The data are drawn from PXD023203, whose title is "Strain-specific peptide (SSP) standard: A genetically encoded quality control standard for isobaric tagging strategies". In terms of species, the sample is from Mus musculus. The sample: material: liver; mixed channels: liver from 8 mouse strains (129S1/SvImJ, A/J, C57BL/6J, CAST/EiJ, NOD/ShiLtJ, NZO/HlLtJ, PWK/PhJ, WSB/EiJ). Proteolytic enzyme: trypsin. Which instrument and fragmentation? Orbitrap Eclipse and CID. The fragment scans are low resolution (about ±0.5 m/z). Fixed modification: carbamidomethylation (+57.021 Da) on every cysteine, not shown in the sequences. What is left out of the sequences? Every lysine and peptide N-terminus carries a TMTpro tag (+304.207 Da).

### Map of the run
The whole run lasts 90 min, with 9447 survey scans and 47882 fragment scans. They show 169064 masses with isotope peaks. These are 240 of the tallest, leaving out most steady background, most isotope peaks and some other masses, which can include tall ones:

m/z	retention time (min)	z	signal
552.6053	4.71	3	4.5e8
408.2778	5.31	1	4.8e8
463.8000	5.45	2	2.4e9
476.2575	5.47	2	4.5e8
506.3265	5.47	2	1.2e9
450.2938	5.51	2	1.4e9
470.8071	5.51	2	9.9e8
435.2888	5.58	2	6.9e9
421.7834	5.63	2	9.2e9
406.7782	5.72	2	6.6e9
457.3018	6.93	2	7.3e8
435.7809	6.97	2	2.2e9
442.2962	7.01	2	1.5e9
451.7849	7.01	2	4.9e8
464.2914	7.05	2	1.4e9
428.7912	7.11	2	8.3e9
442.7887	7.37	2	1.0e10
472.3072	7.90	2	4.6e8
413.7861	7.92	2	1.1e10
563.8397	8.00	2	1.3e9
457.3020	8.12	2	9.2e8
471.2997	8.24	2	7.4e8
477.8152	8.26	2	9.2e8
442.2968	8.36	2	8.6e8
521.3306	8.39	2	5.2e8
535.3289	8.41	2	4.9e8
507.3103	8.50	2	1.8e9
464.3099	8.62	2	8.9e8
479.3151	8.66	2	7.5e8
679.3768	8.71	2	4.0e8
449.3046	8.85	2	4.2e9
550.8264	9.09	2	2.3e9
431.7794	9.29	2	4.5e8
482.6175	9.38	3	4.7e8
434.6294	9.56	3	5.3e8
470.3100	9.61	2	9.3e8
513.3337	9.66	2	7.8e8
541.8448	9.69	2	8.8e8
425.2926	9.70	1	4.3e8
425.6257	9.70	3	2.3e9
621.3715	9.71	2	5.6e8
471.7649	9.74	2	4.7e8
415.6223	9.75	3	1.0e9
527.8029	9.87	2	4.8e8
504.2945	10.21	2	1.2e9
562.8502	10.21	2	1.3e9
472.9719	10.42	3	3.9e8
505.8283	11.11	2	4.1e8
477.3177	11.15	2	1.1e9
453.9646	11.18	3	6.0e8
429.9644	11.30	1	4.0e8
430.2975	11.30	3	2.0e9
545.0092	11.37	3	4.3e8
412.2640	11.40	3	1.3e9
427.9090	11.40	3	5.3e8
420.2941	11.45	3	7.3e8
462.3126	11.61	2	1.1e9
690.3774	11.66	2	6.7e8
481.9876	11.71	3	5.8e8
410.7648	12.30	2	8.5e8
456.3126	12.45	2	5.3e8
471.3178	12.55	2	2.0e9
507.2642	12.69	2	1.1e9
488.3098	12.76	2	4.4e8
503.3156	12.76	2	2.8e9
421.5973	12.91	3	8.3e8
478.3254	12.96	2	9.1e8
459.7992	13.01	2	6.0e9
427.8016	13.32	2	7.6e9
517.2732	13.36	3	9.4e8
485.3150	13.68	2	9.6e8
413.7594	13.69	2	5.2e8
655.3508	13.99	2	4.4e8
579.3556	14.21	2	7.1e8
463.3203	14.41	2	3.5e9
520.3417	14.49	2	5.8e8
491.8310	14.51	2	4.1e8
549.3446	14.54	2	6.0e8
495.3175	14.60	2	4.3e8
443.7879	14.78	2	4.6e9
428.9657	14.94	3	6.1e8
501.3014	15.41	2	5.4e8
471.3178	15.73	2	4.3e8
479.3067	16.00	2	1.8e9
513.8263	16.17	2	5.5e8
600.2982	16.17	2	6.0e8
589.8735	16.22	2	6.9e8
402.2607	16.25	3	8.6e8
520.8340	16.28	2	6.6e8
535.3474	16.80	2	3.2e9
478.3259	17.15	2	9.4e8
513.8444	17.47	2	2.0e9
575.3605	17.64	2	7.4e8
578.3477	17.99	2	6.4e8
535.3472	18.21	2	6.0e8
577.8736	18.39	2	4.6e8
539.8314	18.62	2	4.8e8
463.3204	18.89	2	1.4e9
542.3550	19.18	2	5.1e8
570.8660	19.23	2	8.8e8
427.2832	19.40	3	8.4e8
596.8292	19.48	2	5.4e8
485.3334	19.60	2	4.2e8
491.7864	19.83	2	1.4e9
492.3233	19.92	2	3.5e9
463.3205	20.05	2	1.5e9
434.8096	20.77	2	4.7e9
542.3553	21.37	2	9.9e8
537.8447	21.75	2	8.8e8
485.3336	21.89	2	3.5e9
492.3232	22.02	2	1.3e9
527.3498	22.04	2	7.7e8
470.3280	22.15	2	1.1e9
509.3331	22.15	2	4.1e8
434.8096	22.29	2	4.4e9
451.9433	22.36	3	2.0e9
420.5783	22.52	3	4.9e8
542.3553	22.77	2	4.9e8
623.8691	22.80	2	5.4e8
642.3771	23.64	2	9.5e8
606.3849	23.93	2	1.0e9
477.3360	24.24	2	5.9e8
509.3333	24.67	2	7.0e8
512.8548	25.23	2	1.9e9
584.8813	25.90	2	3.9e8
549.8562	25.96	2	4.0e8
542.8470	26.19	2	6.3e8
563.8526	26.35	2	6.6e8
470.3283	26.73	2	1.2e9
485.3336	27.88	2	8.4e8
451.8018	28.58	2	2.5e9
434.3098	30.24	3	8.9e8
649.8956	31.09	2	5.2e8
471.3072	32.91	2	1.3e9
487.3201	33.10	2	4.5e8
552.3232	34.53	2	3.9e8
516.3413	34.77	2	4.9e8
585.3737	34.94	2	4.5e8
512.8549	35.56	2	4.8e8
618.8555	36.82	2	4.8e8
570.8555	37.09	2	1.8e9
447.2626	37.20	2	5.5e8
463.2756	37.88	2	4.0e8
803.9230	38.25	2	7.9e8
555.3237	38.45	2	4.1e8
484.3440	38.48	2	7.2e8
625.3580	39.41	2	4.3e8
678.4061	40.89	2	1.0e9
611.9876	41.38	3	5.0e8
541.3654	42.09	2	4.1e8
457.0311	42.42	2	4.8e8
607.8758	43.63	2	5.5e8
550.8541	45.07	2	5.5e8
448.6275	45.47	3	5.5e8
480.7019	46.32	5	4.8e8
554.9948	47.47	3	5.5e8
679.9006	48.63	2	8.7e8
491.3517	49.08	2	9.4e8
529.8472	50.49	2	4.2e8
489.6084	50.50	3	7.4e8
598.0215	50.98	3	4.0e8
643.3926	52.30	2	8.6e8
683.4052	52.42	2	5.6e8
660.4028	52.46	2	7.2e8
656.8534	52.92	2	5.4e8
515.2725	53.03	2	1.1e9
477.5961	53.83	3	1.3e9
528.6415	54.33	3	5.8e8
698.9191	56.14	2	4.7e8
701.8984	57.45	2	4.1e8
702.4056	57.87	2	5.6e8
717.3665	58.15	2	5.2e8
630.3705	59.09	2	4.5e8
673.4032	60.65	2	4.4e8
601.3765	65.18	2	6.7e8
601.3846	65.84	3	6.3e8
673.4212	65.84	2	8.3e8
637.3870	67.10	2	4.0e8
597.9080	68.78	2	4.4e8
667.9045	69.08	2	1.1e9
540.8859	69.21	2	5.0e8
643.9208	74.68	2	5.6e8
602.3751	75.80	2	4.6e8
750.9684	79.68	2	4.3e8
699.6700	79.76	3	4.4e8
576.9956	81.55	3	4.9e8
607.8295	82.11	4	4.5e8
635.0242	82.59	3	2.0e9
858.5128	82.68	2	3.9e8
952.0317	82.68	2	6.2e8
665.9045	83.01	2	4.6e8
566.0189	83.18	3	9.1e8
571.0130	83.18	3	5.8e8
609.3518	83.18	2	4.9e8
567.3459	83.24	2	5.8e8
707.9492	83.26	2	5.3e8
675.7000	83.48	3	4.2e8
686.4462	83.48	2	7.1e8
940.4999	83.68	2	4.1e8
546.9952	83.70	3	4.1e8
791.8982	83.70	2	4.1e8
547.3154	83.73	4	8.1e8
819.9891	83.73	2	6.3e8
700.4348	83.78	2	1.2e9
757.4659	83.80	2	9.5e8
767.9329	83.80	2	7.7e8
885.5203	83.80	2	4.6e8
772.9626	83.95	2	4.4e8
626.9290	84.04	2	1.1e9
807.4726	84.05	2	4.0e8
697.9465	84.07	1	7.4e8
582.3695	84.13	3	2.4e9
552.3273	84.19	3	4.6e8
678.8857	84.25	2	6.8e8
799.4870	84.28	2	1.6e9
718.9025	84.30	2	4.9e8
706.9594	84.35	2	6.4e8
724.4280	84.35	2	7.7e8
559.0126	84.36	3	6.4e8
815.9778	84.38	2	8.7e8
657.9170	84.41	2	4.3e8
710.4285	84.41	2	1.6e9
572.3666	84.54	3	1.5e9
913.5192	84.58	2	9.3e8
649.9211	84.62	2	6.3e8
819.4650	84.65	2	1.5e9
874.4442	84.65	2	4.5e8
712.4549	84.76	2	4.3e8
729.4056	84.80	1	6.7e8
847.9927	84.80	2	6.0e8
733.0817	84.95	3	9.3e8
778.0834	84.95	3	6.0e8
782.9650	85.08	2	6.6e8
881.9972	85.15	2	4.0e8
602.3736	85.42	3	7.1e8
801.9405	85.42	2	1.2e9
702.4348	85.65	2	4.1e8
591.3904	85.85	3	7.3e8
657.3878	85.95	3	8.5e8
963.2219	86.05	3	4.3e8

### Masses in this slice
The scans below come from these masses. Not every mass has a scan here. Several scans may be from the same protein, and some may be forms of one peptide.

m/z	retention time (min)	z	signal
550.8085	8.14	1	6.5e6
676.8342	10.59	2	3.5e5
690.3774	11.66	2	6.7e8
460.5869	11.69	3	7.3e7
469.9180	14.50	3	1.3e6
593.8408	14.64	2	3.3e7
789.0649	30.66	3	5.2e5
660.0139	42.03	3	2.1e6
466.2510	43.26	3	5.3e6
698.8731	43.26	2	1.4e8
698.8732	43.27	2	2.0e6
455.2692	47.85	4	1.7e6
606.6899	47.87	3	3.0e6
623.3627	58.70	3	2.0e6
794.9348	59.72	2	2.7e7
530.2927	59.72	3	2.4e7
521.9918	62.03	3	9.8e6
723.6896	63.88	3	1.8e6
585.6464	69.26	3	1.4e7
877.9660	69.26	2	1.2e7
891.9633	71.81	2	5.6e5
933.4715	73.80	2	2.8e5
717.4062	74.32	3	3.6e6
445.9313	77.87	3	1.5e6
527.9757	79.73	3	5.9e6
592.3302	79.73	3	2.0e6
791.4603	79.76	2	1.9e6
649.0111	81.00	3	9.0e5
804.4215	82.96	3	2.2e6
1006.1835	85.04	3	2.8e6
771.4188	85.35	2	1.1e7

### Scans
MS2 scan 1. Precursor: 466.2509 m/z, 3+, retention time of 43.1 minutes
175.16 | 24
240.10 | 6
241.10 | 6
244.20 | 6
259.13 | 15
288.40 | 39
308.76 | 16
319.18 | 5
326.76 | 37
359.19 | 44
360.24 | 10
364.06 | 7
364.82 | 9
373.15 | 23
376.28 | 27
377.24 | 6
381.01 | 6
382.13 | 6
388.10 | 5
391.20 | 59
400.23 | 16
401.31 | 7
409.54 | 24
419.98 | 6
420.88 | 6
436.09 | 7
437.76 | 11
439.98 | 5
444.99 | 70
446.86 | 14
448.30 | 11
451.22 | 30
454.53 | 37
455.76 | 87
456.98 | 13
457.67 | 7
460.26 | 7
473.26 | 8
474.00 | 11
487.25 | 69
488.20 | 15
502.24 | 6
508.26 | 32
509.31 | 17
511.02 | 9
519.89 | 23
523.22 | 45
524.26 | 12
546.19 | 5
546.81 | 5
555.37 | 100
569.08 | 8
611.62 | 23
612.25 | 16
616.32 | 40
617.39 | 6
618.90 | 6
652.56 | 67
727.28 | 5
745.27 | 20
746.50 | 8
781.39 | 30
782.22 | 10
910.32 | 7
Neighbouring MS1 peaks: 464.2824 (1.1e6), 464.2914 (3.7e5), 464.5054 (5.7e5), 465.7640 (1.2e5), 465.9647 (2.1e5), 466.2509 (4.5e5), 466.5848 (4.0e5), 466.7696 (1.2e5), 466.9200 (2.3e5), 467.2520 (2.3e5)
Interpreted peaks: 175.16 [y(1)]; 244.20 [y(4) 2+]; 288.40 [y(2)]; 308.76 [y(5) 2+]; 359.19 [y(3)]; 360.24 [y(3) iso1]; 373.15 [y(6) 2+]; 376.28 [b(1)]; 377.24 [b(1) iso1]; 391.20 [b(4) 2+]; 437.76 [y(7) 2+]; 446.86 [b(5)-H2O 2+]; 455.76 [b(5) 2+]; 487.25 [y(4)]; 488.20 [y(4) iso1]; 502.24 [y(8)-H2O 2+]; 511.02 [b(6)-H2O 2+ or y(8) 2+]; 519.89 [b(6) 2+]; 523.22 [b(2)]; 524.26 [b(2) iso1]; 555.37 [b(7) 2+]; 612.25 [b(8) 2+]; 616.32 [y(5)]; 617.39 [y(5) iso1]; 652.56 [b(3)]; 745.27 [y(6)]; 781.39 [b(4)]; 782.22 [b(4) iso1]; 910.32 [b(5)]
Suggested sequence: AFEEEQALR
ID confidence: 0.99
Lower-ranked matches: none found
Protein: 4-hydroxyphenylpyruvate dioxygenase (Hpd, P49429)

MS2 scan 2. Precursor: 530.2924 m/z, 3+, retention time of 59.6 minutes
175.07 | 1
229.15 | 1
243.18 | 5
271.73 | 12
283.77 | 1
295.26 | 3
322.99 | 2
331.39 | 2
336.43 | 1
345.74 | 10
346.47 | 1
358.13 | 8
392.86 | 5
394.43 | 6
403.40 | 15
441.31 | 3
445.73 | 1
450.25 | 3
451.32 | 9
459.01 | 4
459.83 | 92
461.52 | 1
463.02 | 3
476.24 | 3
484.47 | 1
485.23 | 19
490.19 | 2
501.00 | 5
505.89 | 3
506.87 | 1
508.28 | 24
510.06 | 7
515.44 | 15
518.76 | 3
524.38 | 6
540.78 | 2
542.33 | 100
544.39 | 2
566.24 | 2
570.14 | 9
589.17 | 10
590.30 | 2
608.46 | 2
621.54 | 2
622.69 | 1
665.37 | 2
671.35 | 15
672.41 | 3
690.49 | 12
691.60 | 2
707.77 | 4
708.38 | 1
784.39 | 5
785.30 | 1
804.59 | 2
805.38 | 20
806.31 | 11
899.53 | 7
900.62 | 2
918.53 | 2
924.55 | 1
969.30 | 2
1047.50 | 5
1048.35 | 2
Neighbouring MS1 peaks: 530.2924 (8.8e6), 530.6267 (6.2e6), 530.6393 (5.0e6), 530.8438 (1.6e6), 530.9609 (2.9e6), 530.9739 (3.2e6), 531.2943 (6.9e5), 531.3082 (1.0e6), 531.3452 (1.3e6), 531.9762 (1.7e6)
Interpreted peaks: 271.73 [y(5) 2+]; 345.74 [b(4) 2+]; 392.86 [y(7) 2+]; 403.40 [b(5) 2+]; 441.31 [y(8)-H2O 2+]; 450.25 [y(8) 2+]; 459.83 [b(6) 2+]; 476.24 [b(2)]; 501.00 [y(9) 2+]; 515.44 [b(7)-H2O 2+]; 542.33 [y(5)]; 671.35 [y(6)]; 690.49 [b(4)]; 691.60 [b(4) iso1]; 707.77 [b(11) 2+]; 784.39 [y(7)]; 785.30 [y(7) iso1]; 805.38 [b(5)]; 806.31 [b(5) iso1]; 899.53 [y(8)]; 900.62 [y(8) iso1]; 918.53 [b(6)]; 1047.50 [b(7)]; 1048.35 [b(7) iso1]
Suggested sequence: GNLTDLEPNGVR
ID confidence: 0.99
Lower-ranked matches: none found
Protein: 4-hydroxyphenylpyruvate dioxygenase (Hpd, P49429)

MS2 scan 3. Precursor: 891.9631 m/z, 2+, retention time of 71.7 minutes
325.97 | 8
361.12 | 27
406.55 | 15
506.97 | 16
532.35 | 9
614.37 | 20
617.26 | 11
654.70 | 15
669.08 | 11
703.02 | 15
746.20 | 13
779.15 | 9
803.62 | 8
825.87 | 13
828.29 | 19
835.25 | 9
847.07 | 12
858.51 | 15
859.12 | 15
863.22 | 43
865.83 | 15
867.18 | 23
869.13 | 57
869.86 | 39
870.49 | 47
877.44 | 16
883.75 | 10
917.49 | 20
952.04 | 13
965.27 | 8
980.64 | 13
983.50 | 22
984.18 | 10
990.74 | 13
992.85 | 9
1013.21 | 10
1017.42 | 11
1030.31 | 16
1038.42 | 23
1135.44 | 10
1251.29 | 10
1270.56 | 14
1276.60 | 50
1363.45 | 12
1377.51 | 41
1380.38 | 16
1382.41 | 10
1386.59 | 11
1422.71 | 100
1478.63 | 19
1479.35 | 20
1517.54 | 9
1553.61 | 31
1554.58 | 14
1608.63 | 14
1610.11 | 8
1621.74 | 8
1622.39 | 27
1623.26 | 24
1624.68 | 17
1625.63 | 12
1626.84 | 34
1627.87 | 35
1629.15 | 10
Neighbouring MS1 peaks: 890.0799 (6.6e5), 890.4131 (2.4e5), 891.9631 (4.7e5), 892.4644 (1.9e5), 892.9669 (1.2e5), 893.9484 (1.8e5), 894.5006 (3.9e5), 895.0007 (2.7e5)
Interpreted peaks: 361.12 [y(3)]; 917.49 [b(6)]; 965.27 [y(9)]; 1135.44 [b(8)]; 1276.60 [y(12)]; 1377.51 [y(13)]; 1422.71 [b(11)]; 1608.63 [b(13)]
Suggested sequence: TTPS(+27.99)VVAFTADGER
ID confidence: 0.85
Lower-ranked matches: anything else (prob. 0.15)
Protein: Stress-70 protein, mitochondrial (Hspa9, P38647)

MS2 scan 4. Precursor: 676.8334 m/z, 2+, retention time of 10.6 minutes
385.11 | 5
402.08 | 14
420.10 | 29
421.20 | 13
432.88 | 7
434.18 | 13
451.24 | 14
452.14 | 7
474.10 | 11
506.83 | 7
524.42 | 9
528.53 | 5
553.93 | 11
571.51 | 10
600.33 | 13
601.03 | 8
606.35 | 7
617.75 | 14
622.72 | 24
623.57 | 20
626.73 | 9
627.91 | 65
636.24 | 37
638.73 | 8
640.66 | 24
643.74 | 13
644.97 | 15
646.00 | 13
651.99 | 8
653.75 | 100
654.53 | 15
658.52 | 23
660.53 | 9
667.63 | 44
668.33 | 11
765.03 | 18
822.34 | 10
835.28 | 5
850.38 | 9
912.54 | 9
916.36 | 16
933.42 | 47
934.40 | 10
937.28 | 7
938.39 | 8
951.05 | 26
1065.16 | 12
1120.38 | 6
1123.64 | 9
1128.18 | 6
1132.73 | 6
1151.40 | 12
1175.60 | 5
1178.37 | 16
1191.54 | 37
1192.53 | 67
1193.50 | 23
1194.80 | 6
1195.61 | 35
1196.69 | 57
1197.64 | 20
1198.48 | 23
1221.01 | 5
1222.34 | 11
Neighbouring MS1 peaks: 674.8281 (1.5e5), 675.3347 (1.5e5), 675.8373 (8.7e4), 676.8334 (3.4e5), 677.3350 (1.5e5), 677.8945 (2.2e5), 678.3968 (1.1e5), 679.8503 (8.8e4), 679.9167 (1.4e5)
Interpreted peaks: 385.11 [y(3)-NH3]; 402.08 [y(3)]; 420.10 [b(1)]; 636.24 [b(3)]; 667.63 [prec-H2O 2+]; 765.03 [b(4)]; 822.34 [b(5)]; 916.36 [y(8)-NH3]; 933.42 [y(8)]; 934.40 [y(8) iso1]; 1065.16 [b(7)]; 1178.37 [b(8)]
Suggested sequence: DSET(+27.99)GENIR
ID confidence: 0.85
Lower-ranked matches: anything else (prob. 0.15)
Protein: Stress-70 protein, mitochondrial (Hspa9, P38647)

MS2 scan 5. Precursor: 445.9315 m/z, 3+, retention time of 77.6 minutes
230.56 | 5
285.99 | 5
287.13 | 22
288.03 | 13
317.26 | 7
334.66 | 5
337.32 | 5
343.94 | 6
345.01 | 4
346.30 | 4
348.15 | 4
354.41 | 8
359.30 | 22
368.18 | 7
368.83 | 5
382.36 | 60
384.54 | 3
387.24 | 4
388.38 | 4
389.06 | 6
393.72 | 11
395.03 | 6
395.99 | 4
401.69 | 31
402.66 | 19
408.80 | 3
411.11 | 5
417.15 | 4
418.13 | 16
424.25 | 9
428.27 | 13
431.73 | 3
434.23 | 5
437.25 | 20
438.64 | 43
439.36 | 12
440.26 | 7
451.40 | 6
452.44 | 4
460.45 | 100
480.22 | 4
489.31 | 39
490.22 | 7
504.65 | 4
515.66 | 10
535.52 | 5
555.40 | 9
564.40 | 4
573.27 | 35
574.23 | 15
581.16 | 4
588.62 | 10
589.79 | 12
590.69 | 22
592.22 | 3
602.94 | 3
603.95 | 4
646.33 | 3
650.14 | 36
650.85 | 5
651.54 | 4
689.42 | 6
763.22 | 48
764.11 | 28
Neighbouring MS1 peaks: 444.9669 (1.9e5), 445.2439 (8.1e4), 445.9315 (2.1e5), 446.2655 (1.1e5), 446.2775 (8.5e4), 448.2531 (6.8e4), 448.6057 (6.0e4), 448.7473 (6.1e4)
Interpreted peaks: 230.56 [y(4) 2+]; 287.13 [y(5) 2+]; 359.30 [y(3)]; 382.36 [b(4) 2+]; 401.69 [y(7) 2+]; 438.64 [b(5) 2+]; 489.31 [b(6) 2+]; 515.66 [b(7)-H2O 2+]; 573.27 [y(5)]; 574.23 [y(5) iso1]; 650.14 [b(3)]; 763.22 [b(4)]; 764.11 [b(4) iso1]
Suggested sequence: TEDIITAIR
ID confidence: 0.99
Lower-ranked matches: none found
Protein: 4-hydroxyphenylpyruvate dioxygenase (Hpd, P49429)

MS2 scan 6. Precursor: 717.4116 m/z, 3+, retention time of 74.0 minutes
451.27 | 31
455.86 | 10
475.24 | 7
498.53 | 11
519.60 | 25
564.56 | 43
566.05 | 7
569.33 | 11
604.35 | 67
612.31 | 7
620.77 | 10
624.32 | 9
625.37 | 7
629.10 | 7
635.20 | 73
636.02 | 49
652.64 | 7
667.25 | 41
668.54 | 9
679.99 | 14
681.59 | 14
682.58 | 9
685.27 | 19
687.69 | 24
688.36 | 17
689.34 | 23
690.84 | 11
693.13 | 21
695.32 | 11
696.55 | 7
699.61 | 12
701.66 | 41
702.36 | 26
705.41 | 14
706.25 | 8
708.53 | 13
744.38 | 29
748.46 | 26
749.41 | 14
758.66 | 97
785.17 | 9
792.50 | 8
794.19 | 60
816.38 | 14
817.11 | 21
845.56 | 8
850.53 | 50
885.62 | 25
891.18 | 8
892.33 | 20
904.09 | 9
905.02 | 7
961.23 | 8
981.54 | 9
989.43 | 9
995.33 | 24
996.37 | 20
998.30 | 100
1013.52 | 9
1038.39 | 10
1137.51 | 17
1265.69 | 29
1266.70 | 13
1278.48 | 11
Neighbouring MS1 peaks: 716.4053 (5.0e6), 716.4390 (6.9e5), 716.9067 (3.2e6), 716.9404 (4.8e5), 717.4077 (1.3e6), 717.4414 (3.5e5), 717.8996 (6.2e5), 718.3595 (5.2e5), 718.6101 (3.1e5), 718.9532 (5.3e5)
Interpreted peaks: 451.27 [y(1)]; 564.56 [y(2)]; 569.33 [b(9) 2+]; 635.20 [y(3)]; 693.13 [b(11)-H2O 2+]; 701.66 [b(11) 2+]; 748.46 [y(4)]; 749.41 [y(4) iso1]; 758.66 [b(12) 2+]; 785.17 [b(13)-H2O 2+]; 794.19 [b(13) 2+]; 816.38 [y(13) 2+]; 850.53 [b(14) 2+]; 885.62 [y(5)]; 981.54 [b(7)]; 1013.52 [y(6)]; 1038.39 [b(8)]; 1137.51 [b(9)]; 1265.69 [b(10)]; 1266.70 [b(10) iso1]
Suggested sequence: VDYNGGAGVQHIALK
ID confidence: 0.99
Lower-ranked matches: none found
Protein: 4-hydroxyphenylpyruvate dioxygenase (Hpd, P49429)

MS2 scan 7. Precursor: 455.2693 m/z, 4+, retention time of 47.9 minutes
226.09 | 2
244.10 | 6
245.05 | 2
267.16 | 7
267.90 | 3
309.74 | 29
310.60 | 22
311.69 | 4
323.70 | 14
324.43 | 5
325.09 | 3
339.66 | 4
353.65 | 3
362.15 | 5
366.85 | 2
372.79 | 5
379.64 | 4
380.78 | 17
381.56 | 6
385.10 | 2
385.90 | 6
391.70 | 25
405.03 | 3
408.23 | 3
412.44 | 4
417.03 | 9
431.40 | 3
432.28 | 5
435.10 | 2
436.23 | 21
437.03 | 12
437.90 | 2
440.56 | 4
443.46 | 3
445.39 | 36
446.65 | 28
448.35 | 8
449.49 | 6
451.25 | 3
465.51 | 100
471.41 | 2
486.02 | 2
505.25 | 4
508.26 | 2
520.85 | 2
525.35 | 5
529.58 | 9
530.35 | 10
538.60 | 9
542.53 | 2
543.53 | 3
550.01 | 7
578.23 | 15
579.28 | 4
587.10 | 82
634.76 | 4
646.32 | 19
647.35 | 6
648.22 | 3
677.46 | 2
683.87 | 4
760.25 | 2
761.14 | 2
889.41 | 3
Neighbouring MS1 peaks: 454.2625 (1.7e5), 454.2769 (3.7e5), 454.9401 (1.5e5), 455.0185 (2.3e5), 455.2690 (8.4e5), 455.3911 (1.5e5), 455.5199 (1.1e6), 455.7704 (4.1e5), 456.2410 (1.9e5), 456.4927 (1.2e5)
Interpreted peaks: 323.70 [b(3) 2+ or y(3)-H2O 2+]; 380.78 [b(4) 2+]; 391.70 [y(8) 3+]; 417.03 [y(5) 2+]; 436.23 [b(1)]; 445.39 [b(5) 2+]; 451.25 [y(1)]; 465.51 [y(6) 2+]; 529.58 [b(7) 2+]; 587.10 [y(8) 2+]; 646.32 [b(3)]; 647.35 [b(3) iso1]; 889.41 [b(5)]
Suggested sequence: MPINEPAPGRK
ID confidence: 0.99
Lower-ranked matches: none found
Protein: 4-hydroxyphenylpyruvate dioxygenase (Hpd, P49429)

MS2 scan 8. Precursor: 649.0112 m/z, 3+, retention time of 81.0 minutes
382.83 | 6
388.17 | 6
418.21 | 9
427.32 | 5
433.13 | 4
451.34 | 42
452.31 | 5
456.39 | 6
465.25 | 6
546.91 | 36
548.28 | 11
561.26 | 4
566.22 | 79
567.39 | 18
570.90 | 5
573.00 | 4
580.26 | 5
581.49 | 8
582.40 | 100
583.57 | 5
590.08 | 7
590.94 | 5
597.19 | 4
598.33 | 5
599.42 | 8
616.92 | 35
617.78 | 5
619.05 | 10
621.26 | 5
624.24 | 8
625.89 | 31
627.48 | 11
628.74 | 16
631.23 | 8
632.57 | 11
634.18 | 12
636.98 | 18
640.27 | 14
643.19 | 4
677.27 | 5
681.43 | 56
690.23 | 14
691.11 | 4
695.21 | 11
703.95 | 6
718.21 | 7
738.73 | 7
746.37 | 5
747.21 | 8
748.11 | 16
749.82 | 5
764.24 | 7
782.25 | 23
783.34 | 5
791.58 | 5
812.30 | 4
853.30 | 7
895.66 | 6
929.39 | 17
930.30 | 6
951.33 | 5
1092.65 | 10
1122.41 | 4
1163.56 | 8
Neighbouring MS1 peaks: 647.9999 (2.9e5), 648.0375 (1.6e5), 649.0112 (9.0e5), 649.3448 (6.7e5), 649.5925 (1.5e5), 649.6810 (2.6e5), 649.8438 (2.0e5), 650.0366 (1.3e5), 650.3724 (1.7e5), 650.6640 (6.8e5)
Interpreted peaks: 418.21 [y(5)-H2O 2+]; 427.32 [y(5) 2+]; 433.13 [b(1)]; 451.34 [y(1)]; 452.31 [y(1) iso1]; 465.25 [b(5) 2+]; 546.91 [b(6) 2+]; 548.28 [y(2)-H2O]; 566.22 [y(2)]; 567.39 [y(2) iso1]; 582.40 [y(7) 2+ or b(7) 2+]; 616.92 [b(8)-H2O 2+]; 624.24 [y(8)-NH3 2+ or y(8)-H2O 2+]; 625.89 [b(8) 2+]; 632.57 [y(8) 2+]; 677.27 [y(3)-H2O]; 681.43 [b(3) or b(9)-H2O 2+]; 690.23 [b(9) 2+]; 695.21 [y(3)]; 748.11 [b(10) 2+ or y(10)-H2O 2+]; 782.25 [y(4) or b(4)]; 853.30 [y(5)]; 929.39 [b(5)]; 930.30 [b(5) iso1]; 1092.65 [b(6)]; 1163.56 [y(7) or b(7)]
Suggested sequence: QTFTFYASEDK
ID confidence: 0.99
Lower-ranked matches: none found
Protein: Betaine--homocysteine S-methyltransferase 1 (Bhmt, O35490)

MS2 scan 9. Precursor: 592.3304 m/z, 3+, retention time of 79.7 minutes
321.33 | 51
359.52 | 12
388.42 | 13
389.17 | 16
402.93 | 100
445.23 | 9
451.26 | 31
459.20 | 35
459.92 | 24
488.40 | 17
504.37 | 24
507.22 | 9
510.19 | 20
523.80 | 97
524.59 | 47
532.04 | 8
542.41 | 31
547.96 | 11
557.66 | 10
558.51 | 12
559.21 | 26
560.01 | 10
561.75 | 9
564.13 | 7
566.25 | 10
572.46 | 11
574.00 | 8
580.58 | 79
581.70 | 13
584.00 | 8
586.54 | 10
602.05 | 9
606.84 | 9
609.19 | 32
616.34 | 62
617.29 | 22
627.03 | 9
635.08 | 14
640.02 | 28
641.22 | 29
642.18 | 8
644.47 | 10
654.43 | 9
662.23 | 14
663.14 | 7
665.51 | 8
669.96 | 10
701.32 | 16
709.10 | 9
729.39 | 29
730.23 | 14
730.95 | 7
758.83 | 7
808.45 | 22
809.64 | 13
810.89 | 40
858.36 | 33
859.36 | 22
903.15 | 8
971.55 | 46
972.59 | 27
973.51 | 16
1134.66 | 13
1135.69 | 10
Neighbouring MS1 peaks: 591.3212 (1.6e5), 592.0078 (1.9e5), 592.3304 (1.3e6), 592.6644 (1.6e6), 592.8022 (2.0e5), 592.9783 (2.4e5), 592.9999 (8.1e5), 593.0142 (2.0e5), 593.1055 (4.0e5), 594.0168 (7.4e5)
Interpreted peaks: 321.33 [b(3) 2+]; 402.93 [b(4) 2+]; 459.20 [b(5) 2+]; 488.40 [y(4)]; 504.37 [b(2)]; 523.80 [b(6) 2+]; 559.21 [y(5)]; 560.01 [y(5) iso1]; 580.58 [b(7) 2+]; 586.54 [prec-H2O 3+]; 609.19 [b(8) 2+]; 616.34 [y(6)]; 617.29 [y(6) iso1]; 641.22 [b(3)]; 642.18 [b(3) iso1]; 644.47 [b(9) 2+]; 709.10 [b(10) 2+]; 729.39 [y(7)]; 730.23 [y(7) iso1]; 858.36 [y(8)]; 859.36 [y(8) iso1]; 971.55 [y(9)]; 972.59 [y(9) iso1]; 1134.66 [y(10)]; 1135.69 [y(10) iso1]
Suggested sequence: AQHYLELGAEIAR
ID confidence: 0.99
Lower-ranked matches: none found
Protein: Mannosyl-oligosaccharide 1,2-alpha-mannosidase IA (Man1a1, P45700)

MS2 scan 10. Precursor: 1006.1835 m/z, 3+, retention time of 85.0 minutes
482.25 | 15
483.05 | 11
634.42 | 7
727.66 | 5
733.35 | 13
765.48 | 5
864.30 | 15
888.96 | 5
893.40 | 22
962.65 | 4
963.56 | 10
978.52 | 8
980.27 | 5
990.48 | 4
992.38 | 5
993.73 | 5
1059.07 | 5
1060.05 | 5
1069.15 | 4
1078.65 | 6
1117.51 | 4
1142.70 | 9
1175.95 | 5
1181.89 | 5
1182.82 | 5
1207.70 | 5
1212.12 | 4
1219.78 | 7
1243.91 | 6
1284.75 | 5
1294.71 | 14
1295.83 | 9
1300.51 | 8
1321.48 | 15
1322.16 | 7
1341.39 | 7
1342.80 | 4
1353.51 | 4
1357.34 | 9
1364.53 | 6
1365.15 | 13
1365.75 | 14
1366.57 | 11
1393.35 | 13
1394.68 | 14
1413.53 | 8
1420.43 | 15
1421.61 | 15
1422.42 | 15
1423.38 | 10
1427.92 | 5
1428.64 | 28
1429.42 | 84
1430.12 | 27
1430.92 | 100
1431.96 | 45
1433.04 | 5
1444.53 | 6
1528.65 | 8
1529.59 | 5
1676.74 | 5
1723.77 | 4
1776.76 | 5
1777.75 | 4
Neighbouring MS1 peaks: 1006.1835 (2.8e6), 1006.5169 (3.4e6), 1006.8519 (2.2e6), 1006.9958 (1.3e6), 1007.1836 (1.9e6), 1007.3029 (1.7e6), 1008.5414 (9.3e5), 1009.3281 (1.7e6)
Interpreted peaks: 482.25 [y(5) 2+]; 634.42 [b(4)]; 733.35 [b(5)]; 864.30 [b(6)]; 888.96 [y(12) 2+]; 962.65 [y(13) 2+]; 963.56 [y(5)]; 992.38 [b(7)]; 1078.65 [y(6)]; 1142.70 [y(16) 2+]; 1207.70 [y(7)]; 1294.71 [y(8)]; 1295.83 [y(8) iso1]; 1321.48 [y(20) 2+]; 1365.15 [b(19) 2+]; 1365.75 [y(9)]; 1366.57 [y(9) iso1]; 1528.65 [y(10)]; 1529.59 [y(10) iso1]; 1776.76 [y(12)]; 1777.75 [y(12) iso1]
Suggested sequence: AGSNVMQTFTFYASEDKLENR
ID confidence: 0.99
Lower-ranked matches: none found
Protein: Betaine--homocysteine S-methyltransferase 1 (Bhmt, O35490)

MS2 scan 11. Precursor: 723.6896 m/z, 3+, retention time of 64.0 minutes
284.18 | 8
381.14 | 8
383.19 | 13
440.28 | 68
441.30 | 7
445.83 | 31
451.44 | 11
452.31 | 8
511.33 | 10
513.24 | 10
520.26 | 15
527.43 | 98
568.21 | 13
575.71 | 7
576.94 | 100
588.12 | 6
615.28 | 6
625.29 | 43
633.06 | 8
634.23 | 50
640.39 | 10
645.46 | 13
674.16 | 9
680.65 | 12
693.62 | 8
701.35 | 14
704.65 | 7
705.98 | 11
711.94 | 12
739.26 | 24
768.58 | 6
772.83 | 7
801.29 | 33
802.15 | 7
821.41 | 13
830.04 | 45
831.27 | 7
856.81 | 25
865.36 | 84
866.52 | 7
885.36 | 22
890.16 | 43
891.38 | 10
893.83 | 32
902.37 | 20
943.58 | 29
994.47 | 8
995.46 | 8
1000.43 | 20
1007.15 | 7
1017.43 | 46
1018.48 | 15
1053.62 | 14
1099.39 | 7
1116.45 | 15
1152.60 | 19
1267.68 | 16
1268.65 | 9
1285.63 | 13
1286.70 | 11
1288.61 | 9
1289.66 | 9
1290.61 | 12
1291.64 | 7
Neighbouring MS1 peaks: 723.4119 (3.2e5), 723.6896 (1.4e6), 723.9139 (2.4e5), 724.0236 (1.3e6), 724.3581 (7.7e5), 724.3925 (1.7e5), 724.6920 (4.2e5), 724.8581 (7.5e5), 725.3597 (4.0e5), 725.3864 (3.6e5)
Interpreted peaks: 284.18 [y(2)]; 383.19 [y(3)]; 440.28 [y(4)]; 441.30 [y(4) iso1]; 445.83 [b(5) 2+]; 511.33 [y(5)]; 520.26 [b(2)]; 527.43 [b(6) 2+]; 568.21 [y(6)]; 576.94 [b(7) 2+]; 615.28 [b(3)-H2O]; 625.29 [y(7)]; 634.23 [b(8) 2+]; 640.39 [y(12) 2+]; 704.65 [y(13) 2+]; 739.26 [y(8)]; 772.83 [b(10) 2+]; 801.29 [b(11) 2+]; 830.04 [b(12) 2+]; 865.36 [b(13) 2+]; 893.83 [b(14) 2+]; 902.37 [y(9)]; 943.58 [b(15) 2+]; 1000.43 [y(10)-NH3]; 1017.43 [y(10)]; 1018.48 [y(10) iso1]; 1053.62 [b(6)]; 1099.39 [y(11)-NH3]; 1116.45 [y(11)]; 1152.60 [b(7)]; 1267.68 [b(8)]; 1268.65 [b(8) iso1]
Suggested sequence: SQIQEYVDYNGGAGVQH
ID confidence: 0.99
Lower-ranked matches: none found
Protein: 4-hydroxyphenylpyruvate dioxygenase (Hpd, P49429)

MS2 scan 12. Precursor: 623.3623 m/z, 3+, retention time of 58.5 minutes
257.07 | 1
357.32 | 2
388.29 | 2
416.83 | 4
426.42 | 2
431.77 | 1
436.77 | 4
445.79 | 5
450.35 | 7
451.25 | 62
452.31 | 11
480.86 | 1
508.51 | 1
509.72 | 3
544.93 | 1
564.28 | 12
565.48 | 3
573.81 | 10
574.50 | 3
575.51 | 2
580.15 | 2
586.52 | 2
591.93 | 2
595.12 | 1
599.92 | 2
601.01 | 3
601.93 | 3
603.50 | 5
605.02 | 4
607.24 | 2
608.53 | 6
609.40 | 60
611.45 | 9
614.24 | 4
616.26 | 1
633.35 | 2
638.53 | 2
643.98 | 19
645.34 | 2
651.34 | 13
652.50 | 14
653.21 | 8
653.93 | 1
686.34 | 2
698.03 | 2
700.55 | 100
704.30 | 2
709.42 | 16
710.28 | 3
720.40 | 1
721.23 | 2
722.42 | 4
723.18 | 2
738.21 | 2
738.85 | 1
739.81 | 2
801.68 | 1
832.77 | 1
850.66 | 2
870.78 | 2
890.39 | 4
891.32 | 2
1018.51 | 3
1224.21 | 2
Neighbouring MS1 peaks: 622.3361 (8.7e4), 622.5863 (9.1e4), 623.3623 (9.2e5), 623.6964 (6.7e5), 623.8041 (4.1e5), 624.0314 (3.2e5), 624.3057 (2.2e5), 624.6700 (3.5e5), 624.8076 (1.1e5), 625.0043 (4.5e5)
Interpreted peaks: 436.77 [b(6)-H2O 2+]; 445.79 [b(6) 2+]; 451.25 [y(1)]; 452.31 [y(1) iso1]; 509.72 [b(7) 2+]; 564.28 [y(2)]; 565.48 [y(2) iso1]; 573.81 [b(8) 2+]; 609.40 [b(9) 2+]; 633.35 [y(3)-H2O]; 643.98 [b(10)-H2O 2+]; 651.34 [y(3)]; 652.50 [b(10) 2+]; 700.55 [b(11)-H2O 2+]; 709.42 [b(11) 2+ or y(11)-H2O 2+]; 722.42 [y(4)]; 890.39 [b(6)]; 891.32 [b(6) iso1]; 1018.51 [b(7)]
Suggested sequence: QAASS(+27.99)LQQASLK
ID confidence: 0.80
Lower-ranked matches: QAAS(+27.99)SLQQASLK (prob. 0.05); anything else (prob. 0.15)
Same sequence; the site is what is uncertain.
Protein: Stress-70 protein, mitochondrial (Hspa9, P38647)

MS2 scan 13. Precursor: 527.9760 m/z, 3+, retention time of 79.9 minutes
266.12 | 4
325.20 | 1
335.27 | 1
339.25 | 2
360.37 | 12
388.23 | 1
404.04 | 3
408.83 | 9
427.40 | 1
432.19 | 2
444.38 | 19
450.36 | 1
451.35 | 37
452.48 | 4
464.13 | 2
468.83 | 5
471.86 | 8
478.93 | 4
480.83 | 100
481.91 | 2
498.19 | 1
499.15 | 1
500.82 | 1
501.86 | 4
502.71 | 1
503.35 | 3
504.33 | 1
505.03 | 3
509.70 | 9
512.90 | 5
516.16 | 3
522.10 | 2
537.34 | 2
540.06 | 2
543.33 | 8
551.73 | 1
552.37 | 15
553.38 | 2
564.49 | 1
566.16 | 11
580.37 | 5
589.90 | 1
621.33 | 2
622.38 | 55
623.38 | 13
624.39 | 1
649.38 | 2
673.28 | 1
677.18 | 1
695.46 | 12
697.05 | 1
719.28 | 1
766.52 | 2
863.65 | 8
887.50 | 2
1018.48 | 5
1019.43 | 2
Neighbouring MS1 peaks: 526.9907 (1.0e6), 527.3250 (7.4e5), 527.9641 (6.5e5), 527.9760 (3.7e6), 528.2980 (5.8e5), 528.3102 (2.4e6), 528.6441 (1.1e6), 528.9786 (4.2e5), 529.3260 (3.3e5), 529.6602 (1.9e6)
Interpreted peaks: 360.37 [b(4) 2+]; 408.83 [b(5) 2+]; 444.38 [b(6) 2+]; 451.35 [y(1)]; 452.48 [y(1) iso1]; 471.86 [y(6)-H2O 2+]; 480.83 [y(6) 2+]; 501.86 [b(7) 2+]; 566.16 [b(8) 2+]; 580.37 [y(2)]; 622.38 [b(3)]; 623.38 [b(3) iso1]; 695.46 [y(3)]; 766.52 [y(4)]; 863.65 [y(5)]; 887.50 [b(6)]
Suggested sequence: GFLPPAS(+27.99)EK
ID confidence: 0.90
Lower-ranked matches: none found
Protein: Betaine--homocysteine S-methyltransferase 1 (Bhmt, O35490) (or a close relative)

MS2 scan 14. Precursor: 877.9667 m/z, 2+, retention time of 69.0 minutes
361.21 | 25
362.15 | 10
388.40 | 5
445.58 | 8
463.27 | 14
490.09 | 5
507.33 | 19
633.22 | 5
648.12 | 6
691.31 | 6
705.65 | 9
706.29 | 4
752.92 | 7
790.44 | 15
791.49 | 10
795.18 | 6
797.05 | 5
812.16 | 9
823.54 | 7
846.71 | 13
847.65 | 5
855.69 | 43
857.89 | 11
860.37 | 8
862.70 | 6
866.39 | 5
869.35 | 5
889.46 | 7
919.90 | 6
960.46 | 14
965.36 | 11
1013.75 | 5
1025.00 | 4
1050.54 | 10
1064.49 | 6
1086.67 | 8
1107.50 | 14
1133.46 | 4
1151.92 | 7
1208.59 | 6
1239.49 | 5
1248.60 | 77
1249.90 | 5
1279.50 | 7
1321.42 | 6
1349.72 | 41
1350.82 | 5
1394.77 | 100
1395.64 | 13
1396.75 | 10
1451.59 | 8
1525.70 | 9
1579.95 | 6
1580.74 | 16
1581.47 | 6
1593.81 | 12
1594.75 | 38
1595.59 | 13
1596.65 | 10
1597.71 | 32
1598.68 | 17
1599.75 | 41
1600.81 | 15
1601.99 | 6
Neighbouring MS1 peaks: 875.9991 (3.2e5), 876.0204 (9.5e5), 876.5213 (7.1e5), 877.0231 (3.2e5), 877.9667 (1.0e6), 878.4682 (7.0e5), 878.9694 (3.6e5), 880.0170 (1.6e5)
Compared with scan 3, this peptide measures about 27.99 Da lighter. Recurring here: that scan's y(3) and y(9). Moved by the same mass: that scan's b(6) to 889.46, b(8) to 1107.50, b(11) to 1394.77, b(13) to 1580.74, y(12) to 1248.60.
Interpreted peaks: 361.21 [y(3)]; 507.33 [b(2)]; 691.31 [b(4)]; 790.44 [b(5)]; 791.49 [b(5) iso1]; 866.39 [y(8)]; 889.46 [b(6)]; 960.46 [b(7)]; 965.36 [y(9)]; 1064.49 [y(10)]; 1107.50 [b(8)]; 1133.46 [y(11)-H2O]; 1208.59 [b(9)]; 1248.60 [y(12)]; 1349.72 [y(13)]; 1350.82 [y(13) iso1]; 1394.77 [b(11)]; 1395.64 [b(11) iso1]; 1580.74 [b(13)]
Suggested sequence: TTPSVVAFTADGER
ID confidence: 0.99
Lower-ranked matches: none found
Protein: Stress-70 protein, mitochondrial (Hspa9, P38647)

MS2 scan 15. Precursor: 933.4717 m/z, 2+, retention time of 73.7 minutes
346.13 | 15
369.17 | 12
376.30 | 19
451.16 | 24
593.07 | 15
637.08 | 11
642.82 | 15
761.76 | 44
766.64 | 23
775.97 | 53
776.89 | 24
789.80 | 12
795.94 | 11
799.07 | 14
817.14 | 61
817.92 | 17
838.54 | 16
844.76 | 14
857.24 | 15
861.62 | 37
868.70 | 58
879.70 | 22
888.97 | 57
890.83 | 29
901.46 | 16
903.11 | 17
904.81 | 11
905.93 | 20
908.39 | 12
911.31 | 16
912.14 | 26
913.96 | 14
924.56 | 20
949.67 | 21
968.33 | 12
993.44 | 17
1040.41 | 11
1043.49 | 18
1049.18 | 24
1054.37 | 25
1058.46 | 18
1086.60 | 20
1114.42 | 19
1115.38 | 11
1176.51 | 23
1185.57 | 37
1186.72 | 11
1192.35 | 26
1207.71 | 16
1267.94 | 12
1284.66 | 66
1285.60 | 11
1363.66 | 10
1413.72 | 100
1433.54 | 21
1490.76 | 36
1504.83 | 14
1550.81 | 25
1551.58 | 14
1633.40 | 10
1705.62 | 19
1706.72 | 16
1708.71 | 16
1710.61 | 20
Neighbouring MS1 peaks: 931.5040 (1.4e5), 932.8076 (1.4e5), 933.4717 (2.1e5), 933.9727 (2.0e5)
Interpreted peaks: 376.30 [b(1)]; 775.97 [b(12) 2+]; 817.14 [b(5)]; 888.97 [b(14) 2+]; 924.56 [prec-H2O 2+]; 1043.49 [b(7)]; 1114.42 [b(8)]; 1115.38 [b(8) iso1]; 1185.57 [b(9)]; 1186.72 [b(9) iso1]; 1284.66 [b(10)]; 1285.60 [b(10) iso1]; 1413.72 [b(11)]; 1433.54 [y(13)]; 1490.76 [y(14)]; 1550.81 [b(12)]
Suggested sequence: AGPWTPEAAVEHPEA
ID confidence: 0.99
Lower-ranked matches: none found
Protein: Betaine--homocysteine S-methyltransferase 1 (Bhmt, O35490)

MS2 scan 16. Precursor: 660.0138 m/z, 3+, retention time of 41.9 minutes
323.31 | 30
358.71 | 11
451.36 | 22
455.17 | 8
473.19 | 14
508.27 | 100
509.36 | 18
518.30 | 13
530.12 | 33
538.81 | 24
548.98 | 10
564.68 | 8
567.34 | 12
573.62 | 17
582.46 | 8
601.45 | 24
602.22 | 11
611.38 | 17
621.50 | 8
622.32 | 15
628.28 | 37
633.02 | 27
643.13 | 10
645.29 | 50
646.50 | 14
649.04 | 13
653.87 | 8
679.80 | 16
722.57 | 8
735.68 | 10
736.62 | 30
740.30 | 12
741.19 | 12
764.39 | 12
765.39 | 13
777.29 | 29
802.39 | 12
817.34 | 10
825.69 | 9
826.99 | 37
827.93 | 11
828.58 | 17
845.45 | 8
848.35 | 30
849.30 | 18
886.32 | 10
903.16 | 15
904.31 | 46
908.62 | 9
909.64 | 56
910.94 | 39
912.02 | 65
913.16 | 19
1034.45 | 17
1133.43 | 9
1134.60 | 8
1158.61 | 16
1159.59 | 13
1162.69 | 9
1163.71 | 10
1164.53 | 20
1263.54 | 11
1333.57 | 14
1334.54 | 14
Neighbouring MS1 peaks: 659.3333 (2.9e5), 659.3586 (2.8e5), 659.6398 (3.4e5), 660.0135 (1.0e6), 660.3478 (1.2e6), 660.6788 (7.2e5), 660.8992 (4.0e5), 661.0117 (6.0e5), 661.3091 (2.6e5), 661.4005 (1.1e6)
Interpreted peaks: 323.31 [y(3) 2+]; 358.71 [y(4) 2+]; 451.36 [y(1)]; 473.19 [b(2)-H2O or y(6) 2+]; 508.27 [y(2)]; 509.36 [y(2) iso1]; 567.34 [b(8) 2+]; 601.45 [y(8) 2+]; 628.28 [y(3)-NH3]; 645.29 [y(3)]; 764.39 [b(12) 2+]; 777.29 [b(5)]; 802.39 [y(12) 2+]; 845.45 [y(5)]; 848.35 [b(6)]; 849.30 [b(6) iso1]; 1034.45 [b(7)]; 1133.43 [b(8)]; 1333.57 [b(10)]; 1334.54 [b(10) iso1]
Suggested sequence: AS(+27.99)NGDAWVEAHGK
ID confidence: 0.85
Lower-ranked matches: anything else (prob. 0.15)
Protein: Stress-70 protein, mitochondrial (Hspa9, P38647)

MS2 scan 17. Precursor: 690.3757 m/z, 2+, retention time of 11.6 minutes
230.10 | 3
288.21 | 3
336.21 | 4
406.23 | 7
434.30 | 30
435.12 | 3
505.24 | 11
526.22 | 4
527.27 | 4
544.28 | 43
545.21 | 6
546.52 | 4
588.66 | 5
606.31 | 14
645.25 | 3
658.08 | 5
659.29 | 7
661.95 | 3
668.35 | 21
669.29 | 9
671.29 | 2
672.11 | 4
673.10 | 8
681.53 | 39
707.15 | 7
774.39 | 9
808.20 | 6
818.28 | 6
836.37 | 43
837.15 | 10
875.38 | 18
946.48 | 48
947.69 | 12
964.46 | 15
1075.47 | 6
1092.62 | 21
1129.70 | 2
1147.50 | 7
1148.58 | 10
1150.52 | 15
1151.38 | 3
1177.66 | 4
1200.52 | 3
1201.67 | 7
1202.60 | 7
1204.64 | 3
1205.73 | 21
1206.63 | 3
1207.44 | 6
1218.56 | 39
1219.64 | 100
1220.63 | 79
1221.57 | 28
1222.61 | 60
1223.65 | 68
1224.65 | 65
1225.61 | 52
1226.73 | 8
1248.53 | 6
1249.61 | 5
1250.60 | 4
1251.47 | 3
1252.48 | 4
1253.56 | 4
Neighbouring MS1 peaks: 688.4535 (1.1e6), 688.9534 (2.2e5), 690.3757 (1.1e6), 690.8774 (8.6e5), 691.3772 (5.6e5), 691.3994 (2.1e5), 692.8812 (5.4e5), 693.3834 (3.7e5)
Interpreted peaks: 288.21 [y(2)]; 406.23 [a(1)]; 434.30 [b(1)]; 435.12 [b(1) iso1]; 505.24 [b(2)]; 544.28 [y(4)]; 545.21 [y(4) iso1]; 606.31 [b(3)]; 681.53 [prec-H2O 2+]; 774.39 [y(6)]; 836.37 [b(5)]; 875.38 [y(7)]; 946.48 [y(8)]; 964.46 [b(6)]; 1075.47 [b(7)-NH3]; 1092.62 [b(7)]; 1177.66 [a(8)]; 1205.73 [b(8)]; 1206.63 [b(8) iso1]
Suggested sequence: EATTEQQLR
ID confidence: 0.99
Lower-ranked matches: none found
Protein: Betaine--homocysteine S-methyltransferase 1 (Bhmt, O35490)

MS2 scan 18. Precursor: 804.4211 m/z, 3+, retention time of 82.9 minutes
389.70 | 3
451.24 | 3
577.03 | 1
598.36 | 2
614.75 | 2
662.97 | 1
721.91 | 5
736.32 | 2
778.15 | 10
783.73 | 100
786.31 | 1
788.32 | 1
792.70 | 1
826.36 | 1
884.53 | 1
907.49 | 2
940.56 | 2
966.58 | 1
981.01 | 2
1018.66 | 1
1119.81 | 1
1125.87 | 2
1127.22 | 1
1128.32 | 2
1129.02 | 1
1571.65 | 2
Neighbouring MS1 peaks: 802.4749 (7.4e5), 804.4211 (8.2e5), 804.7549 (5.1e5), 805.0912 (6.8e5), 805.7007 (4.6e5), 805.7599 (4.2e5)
Interpreted peaks: 451.24 [y(1)]; 598.36 [y(2)]; 736.32 [b(11) 2+]; 940.56 [y(5)]; 981.01 [b(15) 2+]
Suggested sequence: HNHQGFGAGNFNS(+27.99)LFK
ID confidence: 0.40
Lower-ranked matches: anything else (prob. 0.60)
Protein: 4-hydroxyphenylpyruvate dioxygenase (Hpd, P49429), if the peptide is right

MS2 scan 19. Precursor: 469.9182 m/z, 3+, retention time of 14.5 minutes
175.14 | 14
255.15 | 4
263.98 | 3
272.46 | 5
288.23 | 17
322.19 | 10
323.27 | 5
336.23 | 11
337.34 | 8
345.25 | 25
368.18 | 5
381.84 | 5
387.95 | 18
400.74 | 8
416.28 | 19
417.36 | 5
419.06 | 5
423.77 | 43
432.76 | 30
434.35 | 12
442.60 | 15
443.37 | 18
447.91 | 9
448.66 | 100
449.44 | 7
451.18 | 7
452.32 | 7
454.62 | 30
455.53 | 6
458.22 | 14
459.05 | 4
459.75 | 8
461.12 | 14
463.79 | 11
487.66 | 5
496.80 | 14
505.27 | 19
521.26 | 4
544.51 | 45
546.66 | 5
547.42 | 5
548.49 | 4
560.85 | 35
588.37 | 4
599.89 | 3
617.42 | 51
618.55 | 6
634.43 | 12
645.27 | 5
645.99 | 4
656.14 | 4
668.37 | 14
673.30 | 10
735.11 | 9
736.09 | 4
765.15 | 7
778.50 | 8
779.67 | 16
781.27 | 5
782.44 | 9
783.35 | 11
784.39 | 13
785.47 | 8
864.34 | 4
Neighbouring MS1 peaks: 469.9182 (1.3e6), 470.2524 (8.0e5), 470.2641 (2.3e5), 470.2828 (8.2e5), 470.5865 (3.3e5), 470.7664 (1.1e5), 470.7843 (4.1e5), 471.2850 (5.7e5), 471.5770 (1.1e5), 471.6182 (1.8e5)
Compared with scan 17, the neutral mass is about 28.00 Da heavier. Recurring here: scan 17's b(1), b(2), y(2) and y(4). Moved by the same mass: that scan's b(3) to 634.43, b(5) to 864.34.
Interpreted peaks: 175.14 [y(1)]; 288.23 [y(2)]; 368.18 [b(4) 2+]; 387.95 [y(6) 2+]; 416.28 [y(3)]; 417.36 [y(3) iso1]; 423.77 [b(5)-H2O 2+]; 432.76 [b(5) 2+]; 434.35 [b(1)]; 443.37 [y(7)-H2O 2+]; 452.32 [y(7) 2+]; 496.80 [b(6) 2+]; 505.27 [b(2)]; 544.51 [y(4)]; 560.85 [b(7) 2+]; 617.42 [b(8) 2+]; 634.43 [b(3)]; 673.30 [y(5)]; 864.34 [b(5)]
Suggested sequence: EAT(+27.99)TEQQLR
ID confidence: 0.50
Lower-ranked matches: EATT(+27.99)EQQLR (prob. 0.35)
Same sequence; the site is what is uncertain.
Protein: Betaine--homocysteine S-methyltransferase 1 (Bhmt, O35490)

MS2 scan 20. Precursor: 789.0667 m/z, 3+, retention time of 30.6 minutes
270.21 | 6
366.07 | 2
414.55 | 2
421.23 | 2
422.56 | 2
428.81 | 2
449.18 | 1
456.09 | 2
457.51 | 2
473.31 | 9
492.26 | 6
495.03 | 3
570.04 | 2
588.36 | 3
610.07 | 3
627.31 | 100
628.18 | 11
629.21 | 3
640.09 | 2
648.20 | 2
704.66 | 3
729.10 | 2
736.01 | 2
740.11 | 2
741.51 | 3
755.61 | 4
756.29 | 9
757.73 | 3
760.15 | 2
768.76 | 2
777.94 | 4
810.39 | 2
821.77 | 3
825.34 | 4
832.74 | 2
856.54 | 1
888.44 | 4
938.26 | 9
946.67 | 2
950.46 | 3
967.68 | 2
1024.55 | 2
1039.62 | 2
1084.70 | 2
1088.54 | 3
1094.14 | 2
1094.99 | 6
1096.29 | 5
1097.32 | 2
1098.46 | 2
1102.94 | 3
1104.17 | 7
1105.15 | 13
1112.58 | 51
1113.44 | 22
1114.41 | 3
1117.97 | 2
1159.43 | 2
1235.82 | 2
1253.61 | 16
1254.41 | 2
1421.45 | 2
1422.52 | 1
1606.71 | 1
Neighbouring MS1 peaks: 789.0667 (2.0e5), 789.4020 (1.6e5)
Interpreted peaks: 428.81 [b(4) 2+]; 473.31 [y(4)]; 588.36 [y(5)]; 627.31 [b(9) 2+]; 704.66 [b(11) 2+]; 755.61 [y(16) 2+]; 938.26 [b(16)-H2O 2+]; 1096.29 [b(19) 2+]; 1112.58 [y(11)]; 1113.44 [y(11) iso1]; 1253.61 [b(9)]; 1254.41 [b(9) iso1]
Suggested sequence: HREEGAPGDPGAGLEDNLAR
ID confidence: 0.99
Lower-ranked matches: none found
Protein: Mannosyl-oligosaccharide 1,2-alpha-mannosidase IA (Man1a1, P45700)

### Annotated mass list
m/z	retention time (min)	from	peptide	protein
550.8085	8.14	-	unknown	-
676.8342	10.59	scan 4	DSET(+27.99)GENIR	Hspa9
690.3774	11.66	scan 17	EATTEQQLR	Bhmt
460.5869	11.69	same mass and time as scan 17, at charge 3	EATTEQQLR	Bhmt
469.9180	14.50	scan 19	EAT(+27.99)TEQQLR (site uncertain)	Bhmt
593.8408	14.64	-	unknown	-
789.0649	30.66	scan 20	HREEGAPGDPGAGLEDNLAR	Man1a1
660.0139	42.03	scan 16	AS(+27.99)NGDAWVEAHGK	Hspa9
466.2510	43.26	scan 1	AFEEEQALR	Hpd
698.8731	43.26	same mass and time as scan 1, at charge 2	AFEEEQALR	Hpd
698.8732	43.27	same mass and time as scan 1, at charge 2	AFEEEQALR	Hpd
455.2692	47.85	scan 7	MPINEPAPGRK	Hpd
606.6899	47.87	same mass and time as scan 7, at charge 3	MPINEPAPGRK	Hpd
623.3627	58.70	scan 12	QAASS(+27.99)LQQASLK (site uncertain)	Hspa9
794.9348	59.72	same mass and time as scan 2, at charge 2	GNLTDLEPNGVR	Hpd
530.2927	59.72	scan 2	GNLTDLEPNGVR	Hpd
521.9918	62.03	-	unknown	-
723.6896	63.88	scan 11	SQIQEYVDYNGGAGVQH	Hpd
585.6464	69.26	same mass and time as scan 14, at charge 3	TTPSVVAFTADGER	Hspa9
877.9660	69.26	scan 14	TTPSVVAFTADGER	Hspa9
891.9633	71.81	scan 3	TTPS(+27.99)VVAFTADGER	Hspa9
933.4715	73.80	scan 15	AGPWTPEAAVEHPEA	Bhmt
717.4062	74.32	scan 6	VDYNGGAGVQHIALK	Hpd
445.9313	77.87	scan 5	TEDIITAIR	Hpd
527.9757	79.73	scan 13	GFLPPAS(+27.99)EK	Bhmt (or a close relative)
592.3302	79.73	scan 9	AQHYLELGAEIAR	Man1a1
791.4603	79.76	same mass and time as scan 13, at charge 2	GFLPPAS(+27.99)EK	Bhmt (or a close relative)
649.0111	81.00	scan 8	QTFTFYASEDK	Bhmt
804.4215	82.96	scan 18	HNHQGFGAGNFNS(+27.99)LFK (only a guess)	Hpd, if the peptide is right
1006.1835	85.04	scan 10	AGSNVMQTFTFYASEDKLENR	Bhmt
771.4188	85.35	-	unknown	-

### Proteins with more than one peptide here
- Scans 1, 2, 5, 6, 7 and 11: 6 peptides of 4-hydroxyphenylpyruvate dioxygenase (Hpd, P49429). These scans cover residues 238-248, 250-279 and 370-390 of its 393 residues. Scan 18 may belong here too.
- Scans 3, 4, 12, 14 and 16: 4 peptides of Stress-70 protein, mitochondrial (Hspa9, P38647). These scans cover residues 86-99, 147-159 and 626-646 of its 679 residues.
- Scans 8, 10, 13, 15, 17 and 19: 5 peptides of Betaine--homocysteine S-methyltransferase 1 (Bhmt, O35490). These scans cover residues 41-55, 66-86, 319-327 and 387-395 of its 407 residues. 1 of the peptides could also come from a close relative.
- Scans 9 and 20: 2 peptides of Mannosyl-oligosaccharide 1,2-alpha-mannosidase IA (Man1a1, P45700). These scans cover residues 106-125 and 496-508 of its 655 residues.